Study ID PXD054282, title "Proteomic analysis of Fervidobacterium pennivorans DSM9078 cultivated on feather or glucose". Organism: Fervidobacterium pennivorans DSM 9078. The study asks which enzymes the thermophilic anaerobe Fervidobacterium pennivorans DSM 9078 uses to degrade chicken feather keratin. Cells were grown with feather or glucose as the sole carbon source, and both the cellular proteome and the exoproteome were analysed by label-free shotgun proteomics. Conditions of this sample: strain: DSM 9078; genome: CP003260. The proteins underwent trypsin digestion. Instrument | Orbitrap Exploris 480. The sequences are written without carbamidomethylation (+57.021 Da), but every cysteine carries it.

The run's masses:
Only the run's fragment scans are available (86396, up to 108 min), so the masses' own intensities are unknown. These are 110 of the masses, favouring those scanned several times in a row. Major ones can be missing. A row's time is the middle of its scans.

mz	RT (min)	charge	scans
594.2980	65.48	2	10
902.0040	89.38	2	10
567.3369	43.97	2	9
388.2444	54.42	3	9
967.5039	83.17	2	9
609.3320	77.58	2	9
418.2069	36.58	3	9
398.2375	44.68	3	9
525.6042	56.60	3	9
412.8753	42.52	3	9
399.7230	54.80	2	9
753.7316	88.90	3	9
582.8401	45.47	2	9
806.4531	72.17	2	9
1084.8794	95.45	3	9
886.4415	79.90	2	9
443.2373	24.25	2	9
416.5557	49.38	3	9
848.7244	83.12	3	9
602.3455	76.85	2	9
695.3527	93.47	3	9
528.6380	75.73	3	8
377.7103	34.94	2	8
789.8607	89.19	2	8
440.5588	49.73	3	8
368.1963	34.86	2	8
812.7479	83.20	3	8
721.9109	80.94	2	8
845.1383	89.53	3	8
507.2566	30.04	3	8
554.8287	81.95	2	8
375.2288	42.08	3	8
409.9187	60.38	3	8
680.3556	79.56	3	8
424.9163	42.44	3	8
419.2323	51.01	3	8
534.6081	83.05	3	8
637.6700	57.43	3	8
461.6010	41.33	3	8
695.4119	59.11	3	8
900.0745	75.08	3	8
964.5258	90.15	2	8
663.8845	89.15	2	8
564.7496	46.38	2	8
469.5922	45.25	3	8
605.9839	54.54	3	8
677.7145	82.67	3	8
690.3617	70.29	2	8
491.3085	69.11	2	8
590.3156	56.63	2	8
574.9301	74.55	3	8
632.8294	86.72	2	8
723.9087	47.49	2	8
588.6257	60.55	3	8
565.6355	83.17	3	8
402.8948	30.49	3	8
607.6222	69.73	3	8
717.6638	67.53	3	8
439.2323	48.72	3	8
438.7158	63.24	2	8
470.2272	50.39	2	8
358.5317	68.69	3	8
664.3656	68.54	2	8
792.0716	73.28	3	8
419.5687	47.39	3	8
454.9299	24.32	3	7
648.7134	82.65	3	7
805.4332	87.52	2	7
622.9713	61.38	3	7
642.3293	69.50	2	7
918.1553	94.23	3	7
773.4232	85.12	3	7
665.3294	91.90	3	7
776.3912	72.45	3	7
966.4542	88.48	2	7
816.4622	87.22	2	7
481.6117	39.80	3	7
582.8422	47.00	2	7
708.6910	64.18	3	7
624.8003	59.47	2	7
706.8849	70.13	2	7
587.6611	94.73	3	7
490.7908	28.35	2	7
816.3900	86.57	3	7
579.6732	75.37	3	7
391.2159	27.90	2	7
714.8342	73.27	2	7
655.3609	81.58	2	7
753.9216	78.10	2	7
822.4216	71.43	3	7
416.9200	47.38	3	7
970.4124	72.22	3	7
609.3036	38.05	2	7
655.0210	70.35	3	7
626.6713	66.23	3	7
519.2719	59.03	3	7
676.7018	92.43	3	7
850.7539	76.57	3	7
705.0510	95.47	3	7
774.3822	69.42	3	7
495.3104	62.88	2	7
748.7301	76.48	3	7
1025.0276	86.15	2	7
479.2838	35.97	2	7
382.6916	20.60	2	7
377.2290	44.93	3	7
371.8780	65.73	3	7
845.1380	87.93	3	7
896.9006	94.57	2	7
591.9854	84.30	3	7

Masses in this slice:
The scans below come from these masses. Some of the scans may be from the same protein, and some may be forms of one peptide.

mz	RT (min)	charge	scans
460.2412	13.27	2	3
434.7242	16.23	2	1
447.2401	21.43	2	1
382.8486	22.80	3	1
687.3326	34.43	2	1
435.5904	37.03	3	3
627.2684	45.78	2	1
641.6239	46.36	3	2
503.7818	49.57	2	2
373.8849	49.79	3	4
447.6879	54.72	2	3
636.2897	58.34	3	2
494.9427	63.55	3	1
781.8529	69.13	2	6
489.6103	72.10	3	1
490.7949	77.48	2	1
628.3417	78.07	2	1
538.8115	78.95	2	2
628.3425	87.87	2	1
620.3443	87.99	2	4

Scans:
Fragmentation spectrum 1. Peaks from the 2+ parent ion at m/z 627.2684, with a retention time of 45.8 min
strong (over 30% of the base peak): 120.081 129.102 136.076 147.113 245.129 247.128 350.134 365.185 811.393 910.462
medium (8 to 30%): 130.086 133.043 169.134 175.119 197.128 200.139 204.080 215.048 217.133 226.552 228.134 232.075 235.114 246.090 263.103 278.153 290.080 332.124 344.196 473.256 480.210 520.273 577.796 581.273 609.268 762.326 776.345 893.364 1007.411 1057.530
Candidates:
- ACKLCEMNLD (almost certain)
From: Small ribosomal subunit protein bS18 (rpsR, H9UA38)
Explained peaks: y2 (247.128), b2 (232.075), b4 (473.256), b6 (762.326), b7 (893.364), b8 (1007.411), a2 (204.080), immonium C(cam) (133.043)

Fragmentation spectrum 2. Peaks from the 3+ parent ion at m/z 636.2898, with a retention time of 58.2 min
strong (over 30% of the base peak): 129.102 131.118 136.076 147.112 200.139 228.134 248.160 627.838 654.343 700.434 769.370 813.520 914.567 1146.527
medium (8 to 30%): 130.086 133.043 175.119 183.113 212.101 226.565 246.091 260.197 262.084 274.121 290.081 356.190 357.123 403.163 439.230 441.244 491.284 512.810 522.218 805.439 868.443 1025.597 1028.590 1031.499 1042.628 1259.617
Candidates:
- LCEMNLDYVDYKDTK (almost certain)
From: Small ribosomal subunit protein bS18 (rpsR, H9UA38)
Explained peaks: y1 (147.112), y2 (248.160), y4 (491.284), y5 (654.343), y6 (769.370), y7 (868.443), y8 (1031.499), y9 (1146.527), y10 (1259.617), b2 (274.121), b3 (403.163), y1-H2O (129.102), y1-NH3 (130.086), DYKD internal (522.218), immonium C(cam) (133.043), immonium Y (136.076)
Probable second peptide in the scan: NLQTIGGGVAVIK (2+), giving b2 (228.134), y2 (260.197), b3 (356.190), y8 (700.434), y9 (813.520), y10 (914.567), y11 (1042.628)

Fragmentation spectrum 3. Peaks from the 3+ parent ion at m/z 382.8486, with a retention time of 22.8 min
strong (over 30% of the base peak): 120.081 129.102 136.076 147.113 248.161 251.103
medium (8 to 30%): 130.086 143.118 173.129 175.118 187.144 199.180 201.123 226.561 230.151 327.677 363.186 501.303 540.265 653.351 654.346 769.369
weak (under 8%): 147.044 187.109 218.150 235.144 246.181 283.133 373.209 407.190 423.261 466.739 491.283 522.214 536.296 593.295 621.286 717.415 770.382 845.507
Relative to scan 2, this peptide measures about 760.32 Da lighter. Recurring here: scan 2's y1, y2, y4, y5 and y6.
Candidates:
- DYVDYKDTK (almost certain)
From: Small ribosomal subunit protein bS18 (rpsR, H9UA38)
Explained peaks: y1 (147.113), y2 (248.161), y3 (363.186), y4 (491.283), y5 (654.346), y5++ (327.677), y6 (769.369), y1-H2O (129.102), y1-NH3 (130.086), y2-H2O (230.151), a2 (251.103), DYK internal (407.190), immonium Y (136.076)

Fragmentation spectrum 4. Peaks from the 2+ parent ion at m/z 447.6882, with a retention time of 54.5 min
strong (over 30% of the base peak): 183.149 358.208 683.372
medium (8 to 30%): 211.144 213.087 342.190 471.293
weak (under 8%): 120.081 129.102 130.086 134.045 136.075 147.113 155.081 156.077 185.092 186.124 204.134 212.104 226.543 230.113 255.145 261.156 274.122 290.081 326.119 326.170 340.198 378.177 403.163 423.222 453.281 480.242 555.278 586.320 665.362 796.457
Candidates: no confident match

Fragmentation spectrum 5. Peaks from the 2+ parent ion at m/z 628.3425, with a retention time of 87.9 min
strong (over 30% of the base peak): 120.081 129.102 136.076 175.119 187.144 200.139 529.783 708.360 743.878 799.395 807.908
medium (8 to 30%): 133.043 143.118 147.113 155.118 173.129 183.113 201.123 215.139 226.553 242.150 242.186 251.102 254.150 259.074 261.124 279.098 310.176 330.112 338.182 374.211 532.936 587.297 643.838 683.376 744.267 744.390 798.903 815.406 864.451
Candidates:
- QM(+15.99)ALLPYLKY (about even)
From: Small ribosomal subunit protein bS18 (rpsR, H9UA38), if the peptide is right
Explained peaks: y2 (310.176), y5 (683.376), b2-NH3 (259.074), b3-NH3 (330.112), b7-H2O (815.406), immonium Y (136.076)

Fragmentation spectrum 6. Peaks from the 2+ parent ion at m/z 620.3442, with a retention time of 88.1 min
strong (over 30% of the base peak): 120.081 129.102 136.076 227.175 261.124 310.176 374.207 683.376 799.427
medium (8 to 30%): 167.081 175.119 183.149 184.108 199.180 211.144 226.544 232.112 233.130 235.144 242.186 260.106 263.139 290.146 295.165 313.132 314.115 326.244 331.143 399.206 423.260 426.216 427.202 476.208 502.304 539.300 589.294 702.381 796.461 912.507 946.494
Candidates:
- QMALLPYLKY (almost certain)
From: Small ribosomal subunit protein bS18 (rpsR, H9UA38)
Explained peaks: y2 (310.176), y3 (423.260), y5 (683.376), y6 (796.461), b2 (260.106), b3 (331.143), b3-H2O (313.132), b3-NH3 (314.115), b4-H2O (426.216), b4-NH3 (427.202), b5-H2O (539.300), b8-H2O (912.507), a2 (232.112), LPY internal (374.207), PYLK internal (502.304), immonium Y (136.076)
Probable second peptide in the scan: EKLGIEIQFPIIADDR (3+), giving y1 (175.119), y2 (290.146), y4 (476.208), y5 (589.294), y6 (702.381), y7 (799.427), y8 (946.494)

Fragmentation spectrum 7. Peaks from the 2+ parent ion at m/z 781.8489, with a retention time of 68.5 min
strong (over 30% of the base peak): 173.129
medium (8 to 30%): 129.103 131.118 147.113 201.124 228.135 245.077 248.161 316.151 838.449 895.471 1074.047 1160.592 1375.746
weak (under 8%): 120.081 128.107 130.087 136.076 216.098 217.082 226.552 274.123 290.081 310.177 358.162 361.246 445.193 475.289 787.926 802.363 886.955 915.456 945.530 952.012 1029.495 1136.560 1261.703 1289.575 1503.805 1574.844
Relative to scan 2, the neutral mass is about 344.16 Da lighter. The peaks in common include that scan's b2 and y1. Shifted by that mass: that scan's y5 to 310.177 (y2 here), y9 to 802.363 (y6 here), y10 to 915.456 (y7 here).
Candidates:
- LCEMNLDYVDYK (more likely than not)
- LCEMNVEYVDYK (less likely)
More than one peptide fits the precursor and some of the fragments.
From: Small ribosomal subunit protein bS18 (rpsR, H9UA38), if the peptide is right
Explained peaks, taking the likeliest candidate: y1 (147.113), y2 (310.177), y6 (802.363), y7 (915.456), y8 (1029.495), y10 (1289.575), b2 (274.123), y1-H2O (129.103), y1-NH3 (130.087), immonium Y (136.076)

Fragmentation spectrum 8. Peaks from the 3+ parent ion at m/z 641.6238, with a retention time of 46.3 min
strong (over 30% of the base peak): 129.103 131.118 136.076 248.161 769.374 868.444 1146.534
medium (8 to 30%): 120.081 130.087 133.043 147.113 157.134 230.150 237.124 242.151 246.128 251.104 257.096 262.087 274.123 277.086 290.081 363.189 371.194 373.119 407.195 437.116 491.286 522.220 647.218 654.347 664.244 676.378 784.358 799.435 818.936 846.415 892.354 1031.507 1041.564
Compared with scan 2, this peptide measures about 16.00 Da heavier. Recurring here: that scan's y1, y2, y4, y5, y6, y7, y8 and y9.
Candidates:
- LCEM(+15.99)NLDYVDYKDTK (highly likely)
From: Small ribosomal subunit protein bS18 (rpsR, H9UA38)
Explained peaks: y1 (147.113), y2 (248.161), y3 (363.189), y4 (491.286), y5 (654.347), y6 (769.374), y7 (868.444), y8 (1031.507), y9 (1146.534), b2 (274.123), b5 (664.244), b7 (892.354), y1-H2O (129.103), y1-NH3 (130.087), y2-H2O (230.150), b5-NH3 (647.218), a2 (246.128), M(+15.99)N internal (262.087), EM(+15.99) internal (277.086), CE internal (290.081), DYK internal (407.195), CEM(+15.99) internal (437.116), DYKD internal (522.220), immonium C(cam) (133.043), immonium Y (136.076)

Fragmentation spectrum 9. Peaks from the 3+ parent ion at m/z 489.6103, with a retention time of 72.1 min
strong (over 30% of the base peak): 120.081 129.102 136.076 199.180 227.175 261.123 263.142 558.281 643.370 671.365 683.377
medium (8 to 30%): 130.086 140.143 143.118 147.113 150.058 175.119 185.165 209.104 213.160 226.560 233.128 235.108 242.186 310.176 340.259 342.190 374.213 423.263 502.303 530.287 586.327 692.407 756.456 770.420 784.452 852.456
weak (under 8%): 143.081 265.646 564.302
Against scan 6, the neutral mass is about 227.14 Da heavier. Recurring here: scan 6's y2, y3 and y5. Shifted by that mass: that scan's b3 to 558.281 (b5 here).
Candidates:
- ARQMALLPYLKY (almost certain)
From: Small ribosomal subunit protein bS18 (rpsR, H9UA38)
Explained peaks: y2 (310.176), y3 (423.263), y4 (586.327), y5 (683.377), y5++ (342.190), b5 (558.281), b6 (671.365), b7 (784.452), b11++ (643.370), a5 (530.287), a7 (756.456), PYLK internal (502.303), immonium Y (136.076)

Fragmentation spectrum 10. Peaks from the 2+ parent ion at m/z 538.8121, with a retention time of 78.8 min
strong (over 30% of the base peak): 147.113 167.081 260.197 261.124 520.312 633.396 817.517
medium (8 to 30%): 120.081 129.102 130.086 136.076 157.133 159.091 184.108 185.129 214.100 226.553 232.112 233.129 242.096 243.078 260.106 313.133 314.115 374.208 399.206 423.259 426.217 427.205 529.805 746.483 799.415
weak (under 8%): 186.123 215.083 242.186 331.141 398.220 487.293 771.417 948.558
Relative to scan 6, the neutral mass is about 163.06 Da lighter. Shared peaks include scan 6's b2 and b3. Shifted by that mass: that scan's y2 to 147.113 (y1 here), y3 to 260.197 (y2 here), y5 to 520.312 (y4 here), y6 to 633.396 (y5 here).
Candidates:
- QMALLPYLK (almost certain)
From: Small ribosomal subunit protein bS18 (rpsR, H9UA38)
Explained peaks: y1 (147.113), y2 (260.197), y3 (423.259), y4 (520.312), y5 (633.396), y6 (746.483), y7 (817.517), y8 (948.558), b2 (260.106), b3 (331.141), y1-H2O (129.102), y1-NH3 (130.086), y2-H2O (242.186), b2-H2O (242.096), b2-NH3 (243.078), b3-H2O (313.133), b3-NH3 (314.115), b4-H2O (426.217), b4-NH3 (427.205), b7-H2O (799.415), a2 (232.112), precursor-H2O++ (529.805), AL-CO internal (157.133), AL internal (185.129), PY-CO internal (233.129), PY internal (261.124), LPY internal (374.208), LLPY internal (487.293), immonium Y (136.076)

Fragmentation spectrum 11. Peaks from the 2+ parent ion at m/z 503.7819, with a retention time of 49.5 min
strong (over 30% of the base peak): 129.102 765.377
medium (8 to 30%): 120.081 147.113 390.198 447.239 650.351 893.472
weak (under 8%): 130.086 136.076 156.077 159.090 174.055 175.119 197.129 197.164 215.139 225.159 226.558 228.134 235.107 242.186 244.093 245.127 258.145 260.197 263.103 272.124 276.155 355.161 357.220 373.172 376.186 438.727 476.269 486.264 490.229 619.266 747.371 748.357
Candidates:
- LKDFLNEK (almost certain)
From: Small ribosomal subunit protein bS18 (rpsR, H9UA38)
Explained peaks: y1 (147.113), y2 (276.155), y3 (390.198), y5 (650.351), y6 (765.377), y7 (893.472), y7++ (447.239), b2 (242.186), y1-H2O (129.102), y1-NH3 (130.086), y2-H2O (258.145), y3-NH3 (373.172), y6-H2O (747.371), y6-NH3 (748.357), y7-NH3++ (438.727), b2-NH3 (225.159), LN internal (228.134), DF-CO internal (235.107), NE internal (244.093), DF internal (263.103), DFL internal (376.186), DFLN internal (490.229), immonium F (120.081)

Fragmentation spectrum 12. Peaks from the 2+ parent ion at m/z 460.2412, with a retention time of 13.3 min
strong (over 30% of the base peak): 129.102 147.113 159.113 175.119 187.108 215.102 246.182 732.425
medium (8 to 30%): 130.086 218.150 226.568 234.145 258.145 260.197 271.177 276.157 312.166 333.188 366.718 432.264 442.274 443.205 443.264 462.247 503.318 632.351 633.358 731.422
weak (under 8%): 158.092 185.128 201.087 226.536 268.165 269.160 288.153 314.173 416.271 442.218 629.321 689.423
Candidates:
- RLTGNCAK (highly likely)
From: Small ribosomal subunit protein bS18 (rpsR, H9UA38)
Explained peaks: y1 (147.113), y2 (218.150), y1-H2O (129.102), y1-NH3 (130.086)

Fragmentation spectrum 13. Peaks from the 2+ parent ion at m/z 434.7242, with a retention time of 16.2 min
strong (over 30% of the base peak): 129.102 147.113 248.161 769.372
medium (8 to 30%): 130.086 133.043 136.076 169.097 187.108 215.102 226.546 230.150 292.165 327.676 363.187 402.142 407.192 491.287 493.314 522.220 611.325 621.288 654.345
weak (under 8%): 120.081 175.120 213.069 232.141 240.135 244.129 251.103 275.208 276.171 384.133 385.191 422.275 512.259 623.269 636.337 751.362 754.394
Against scan 3, this peptide measures about 278.09 Da lighter. The peaks in common include scan 3's y1, y2, y3, y4, y5, y5++ and y6.
Candidates:
- VDYKDTK (almost certain)
From: Small ribosomal subunit protein bS18 (rpsR, H9UA38)
Explained peaks: y1 (147.113), y2 (248.161), y3 (363.187), y4 (491.287), y5 (654.345), y5++ (327.676), y6 (769.372), y6++ (385.191), b2 (215.102), b5 (621.288), y1-H2O (129.102), y1-NH3 (130.086), y2-H2O (230.150), y5-H2O (636.337), y6-H2O (751.362), a2 (187.108), KD internal (244.129), YK internal (292.165), DYK internal (407.192), DYKD internal (522.220), immonium Y (136.076)

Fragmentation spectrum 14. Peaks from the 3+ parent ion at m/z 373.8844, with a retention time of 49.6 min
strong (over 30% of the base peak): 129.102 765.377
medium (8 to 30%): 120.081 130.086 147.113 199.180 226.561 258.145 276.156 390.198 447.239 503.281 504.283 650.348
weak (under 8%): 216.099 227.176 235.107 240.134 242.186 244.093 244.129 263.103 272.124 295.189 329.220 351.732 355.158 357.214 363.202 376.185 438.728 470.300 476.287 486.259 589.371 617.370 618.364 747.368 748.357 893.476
Against scan 11, the neutral mass is about 113.08 Da heavier. Shared peaks include that scan's y1, y2, y3, y5, y6, y7 and y7++.
Candidates:
- LLKDFLNEK (almost certain)
From: Small ribosomal subunit protein bS18 (rpsR, H9UA38)
Explained peaks: y1 (147.113), y2 (276.156), y3 (390.198), y4 (503.281), y5 (650.348), y6 (765.377), y7 (893.476), y7++ (447.239), b2 (227.176), b4 (470.300), b5 (617.370), y1-H2O (129.102), y1-NH3 (130.086), y2-H2O (258.145), y4-NH3 (486.259), y6-H2O (747.368), y6-NH3 (748.357), y7-NH3++ (438.728), b6-NH3++ (357.214), a2 (199.180), a5 (589.371), NE-CO internal (216.099), DF-CO internal (235.107), LK internal (242.186), NE internal (244.093), KD internal (244.129), DF internal (263.103), DFL internal (376.185), LKDF internal (504.283), immonium F (120.081)

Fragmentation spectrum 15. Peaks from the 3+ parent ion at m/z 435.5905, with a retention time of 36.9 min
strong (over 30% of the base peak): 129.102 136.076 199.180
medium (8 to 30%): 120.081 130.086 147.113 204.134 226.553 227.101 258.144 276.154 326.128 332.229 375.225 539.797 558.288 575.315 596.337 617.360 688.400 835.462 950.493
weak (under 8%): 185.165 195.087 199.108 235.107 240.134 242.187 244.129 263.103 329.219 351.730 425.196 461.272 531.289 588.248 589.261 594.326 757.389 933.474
Against scan 14, the neutral mass is about 185.12 Da heavier. Recurring here: that scan's b5 and y1. Moved by the same mass: that scan's y2 to 461.272 (y4 here), y3 to 575.315 (y5 here), y4 to 688.400 (y6 here), y5 to 835.462 (y7 here), y6 to 950.493 (y8 here).
Candidates:
- LLKDFLNEKGK (almost certain)
From: Small ribosomal subunit protein bS18 (rpsR, H9UA38)
Explained peaks: y1 (147.113), y2 (204.134), y3 (332.229), y4 (461.272), y5 (575.315), y6 (688.400), y7 (835.462), y8 (950.493), y9++ (539.797), y10++ (596.337), b5 (617.360), y1-H2O (129.102), y1-NH3 (130.086), y5-NH3 (558.288), y8-NH3 (933.474), y9-NH3++ (531.289), a2 (199.180), DF-CO internal (235.107), EK-H2O internal (240.134), LK internal (242.187), KD internal (244.129), EK internal (258.144), DF internal (263.103), immonium F (120.081)

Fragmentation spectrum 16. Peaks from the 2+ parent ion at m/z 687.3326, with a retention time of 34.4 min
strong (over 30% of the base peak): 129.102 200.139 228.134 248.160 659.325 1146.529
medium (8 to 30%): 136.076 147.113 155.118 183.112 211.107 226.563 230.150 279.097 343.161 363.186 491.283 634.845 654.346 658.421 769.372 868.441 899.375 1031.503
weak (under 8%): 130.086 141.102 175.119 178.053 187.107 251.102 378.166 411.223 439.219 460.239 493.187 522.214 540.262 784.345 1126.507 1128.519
Relative to scan 3, this peptide measures about 227.13 Da heavier. Shared peaks include scan 3's y1, y2, y3, y4, y5 and y6.
Candidates:
- NLDYVDYKDTK (almost certain)
From: Small ribosomal subunit protein bS18 (rpsR, H9UA38)
Explained peaks: y1 (147.113), y2 (248.160), y3 (363.186), y4 (491.283), y5 (654.346), y6 (769.372), y7 (868.441), y8 (1031.503), y9 (1146.529), b2 (228.134), b3 (343.161), b9 (1126.507), y1-H2O (129.102), y1-NH3 (130.086), y2-H2O (230.150), y9-H2O (1128.519), b2-NH3 (211.107), a2 (200.139), DY-CO internal (251.102), DY internal (279.097), DYV internal (378.166), immonium Y (136.076)

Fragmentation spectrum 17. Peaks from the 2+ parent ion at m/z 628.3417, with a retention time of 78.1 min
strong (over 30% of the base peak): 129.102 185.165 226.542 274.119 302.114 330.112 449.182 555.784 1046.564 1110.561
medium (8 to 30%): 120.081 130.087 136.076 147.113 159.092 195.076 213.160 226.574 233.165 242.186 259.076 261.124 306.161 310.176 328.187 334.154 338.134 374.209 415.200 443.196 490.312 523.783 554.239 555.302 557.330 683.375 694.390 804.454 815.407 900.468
Candidates:
- QM(+15.99)ALLPYLKY (about even)
From: Small ribosomal subunit protein bS18 (rpsR, H9UA38), if the peptide is right
Explained peaks: y2 (310.176), y5 (683.375), b2-NH3 (259.076), b3-NH3 (330.112), b4-NH3 (443.196), b5-H2O (555.302), b7-H2O (815.407), immonium Y (136.076)
Probable second peptide in the scan: LVDWFIPATM(+15.99)HPDVVK (3+), giving y1 (147.113), b2 (213.160), b3 (328.187), y5 (557.330), y6 (694.390), y10 (1110.561)

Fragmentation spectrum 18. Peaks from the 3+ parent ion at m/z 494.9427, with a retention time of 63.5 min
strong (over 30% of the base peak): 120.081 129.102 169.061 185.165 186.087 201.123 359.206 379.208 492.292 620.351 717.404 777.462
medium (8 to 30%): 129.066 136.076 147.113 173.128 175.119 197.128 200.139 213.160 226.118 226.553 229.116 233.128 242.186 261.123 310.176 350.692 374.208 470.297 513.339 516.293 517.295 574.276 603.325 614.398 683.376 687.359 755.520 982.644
Compared with scan 9, this peptide measures about 16.00 Da heavier. The peaks in common include scan 9's y2 and y5. Moved by the same mass: scan 9's b5 to 574.276, b6 to 687.359.
Candidates:
- ARQM(+15.99)ALLPYLKY (highly likely)
From: Small ribosomal subunit protein bS18 (rpsR, H9UA38)
Explained peaks: y2 (310.176), y5 (683.376), b5 (574.276), b6 (687.359), immonium Y (136.076)

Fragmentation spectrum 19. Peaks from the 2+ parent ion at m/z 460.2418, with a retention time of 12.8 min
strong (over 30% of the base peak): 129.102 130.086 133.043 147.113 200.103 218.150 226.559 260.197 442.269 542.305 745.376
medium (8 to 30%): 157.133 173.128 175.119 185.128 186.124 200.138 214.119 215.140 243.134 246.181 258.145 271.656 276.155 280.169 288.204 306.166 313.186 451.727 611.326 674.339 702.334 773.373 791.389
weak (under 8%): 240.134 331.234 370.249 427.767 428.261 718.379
Candidates:
- RLTGNCAK (almost certain)
From: Small ribosomal subunit protein bS18 (rpsR, H9UA38)
Explained peaks: y1 (147.113), y2 (218.150), b4 (428.261), b5 (542.305), b5++ (271.656), b6 (702.334), b7 (773.373), y1-H2O (129.102), y1-NH3 (130.086), y2-H2O (200.138), a6 (674.339), a7 (745.376), precursor-NH3++ (451.727), immonium C(cam) (133.043)

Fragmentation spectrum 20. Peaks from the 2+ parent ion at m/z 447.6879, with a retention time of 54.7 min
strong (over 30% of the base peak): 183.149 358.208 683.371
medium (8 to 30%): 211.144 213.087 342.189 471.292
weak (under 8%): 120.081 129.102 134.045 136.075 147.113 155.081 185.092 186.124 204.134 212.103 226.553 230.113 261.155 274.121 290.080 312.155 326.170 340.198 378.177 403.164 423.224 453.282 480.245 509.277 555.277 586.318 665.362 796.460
Candidates: unknown

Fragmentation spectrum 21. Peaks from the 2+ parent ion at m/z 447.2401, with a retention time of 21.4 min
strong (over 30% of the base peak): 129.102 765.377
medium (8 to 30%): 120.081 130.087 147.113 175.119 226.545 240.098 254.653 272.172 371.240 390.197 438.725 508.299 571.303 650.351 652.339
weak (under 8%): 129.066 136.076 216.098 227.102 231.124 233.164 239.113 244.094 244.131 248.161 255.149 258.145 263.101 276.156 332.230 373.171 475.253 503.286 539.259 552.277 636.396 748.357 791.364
Against scan 11, this peptide measures about 113.08 Da lighter. The peaks in common include scan 11's y1, y2, y3, y5 and y6.
Candidates:
- KDFLNEK (almost certain)
From: Small ribosomal subunit protein bS18 (rpsR, H9UA38)
Explained peaks: y1 (147.113), y2 (276.156), y3 (390.197), y4 (503.286), y5 (650.351), y6 (765.377), b2 (244.131), y1-H2O (129.102), y1-NH3 (130.087), y2-H2O (258.145), y3-NH3 (373.171), y6-NH3 (748.357), b2-NH3 (227.102), precursor-NH3++ (438.725), immonium F (120.081)

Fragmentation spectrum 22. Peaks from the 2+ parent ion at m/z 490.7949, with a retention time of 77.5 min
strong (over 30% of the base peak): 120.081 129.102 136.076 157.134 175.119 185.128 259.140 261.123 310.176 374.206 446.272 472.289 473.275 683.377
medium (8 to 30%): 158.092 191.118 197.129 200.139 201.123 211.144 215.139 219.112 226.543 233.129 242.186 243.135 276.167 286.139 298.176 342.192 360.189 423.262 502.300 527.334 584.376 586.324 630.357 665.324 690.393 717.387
Compared with scan 6, this peptide measures about 259.10 Da lighter. Shared peaks include that scan's y2, y3 and y5.
Candidates:
- ALLPYLKY (almost certain)
From: Small ribosomal subunit protein bS18 (rpsR, H9UA38)
Explained peaks: y2 (310.176), y3 (423.262), y4 (586.324), y5 (683.377), y5++ (342.192), b2 (185.128), a2 (157.134), LPY internal (374.206), PYLK internal (502.300), immonium Y (136.076)

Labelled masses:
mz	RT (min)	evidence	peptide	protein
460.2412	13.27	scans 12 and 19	RLTGNCAK	rpsR
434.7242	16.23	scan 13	VDYKDTK	rpsR
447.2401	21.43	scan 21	KDFLNEK	rpsR
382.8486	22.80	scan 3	DYVDYKDTK	rpsR
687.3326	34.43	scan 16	NLDYVDYKDTK	rpsR
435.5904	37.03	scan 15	LLKDFLNEKGK	rpsR
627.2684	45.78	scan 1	ACKLCEMNLD	rpsR
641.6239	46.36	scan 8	LCEM(+15.99)NLDYVDYKDTK	rpsR
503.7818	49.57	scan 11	LKDFLNEK	rpsR
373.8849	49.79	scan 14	LLKDFLNEK	rpsR
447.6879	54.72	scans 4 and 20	no label	-
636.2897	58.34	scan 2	LCEMNLDYVDYKDTK	rpsR
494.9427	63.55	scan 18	ARQM(+15.99)ALLPYLKY	rpsR
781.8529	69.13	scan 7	LCEMNLDYVDYK (uncertain)	rpsR, if the peptide is right
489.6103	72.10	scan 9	ARQMALLPYLKY	rpsR
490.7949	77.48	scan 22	ALLPYLKY	rpsR
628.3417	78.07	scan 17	QM(+15.99)ALLPYLKY (uncertain)	rpsR, if the peptide is right
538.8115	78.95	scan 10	QMALLPYLK	rpsR
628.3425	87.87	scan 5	QM(+15.99)ALLPYLKY (uncertain)	rpsR, if the peptide is right
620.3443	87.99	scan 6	QMALLPYLKY	rpsR

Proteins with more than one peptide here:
- Scans 1, 2, 3, 6, 8, 9, 10, 11, 12, 13, 14, 15, 16, 18, 19, 21 and 22: 14 peptides of Small ribosomal subunit protein bS18 (rpsR, H9UA38). These scans cover residues 13-41, 46-53 and 65-76 of its 76 residues. Scans 5, 7 and 17 may belong here too.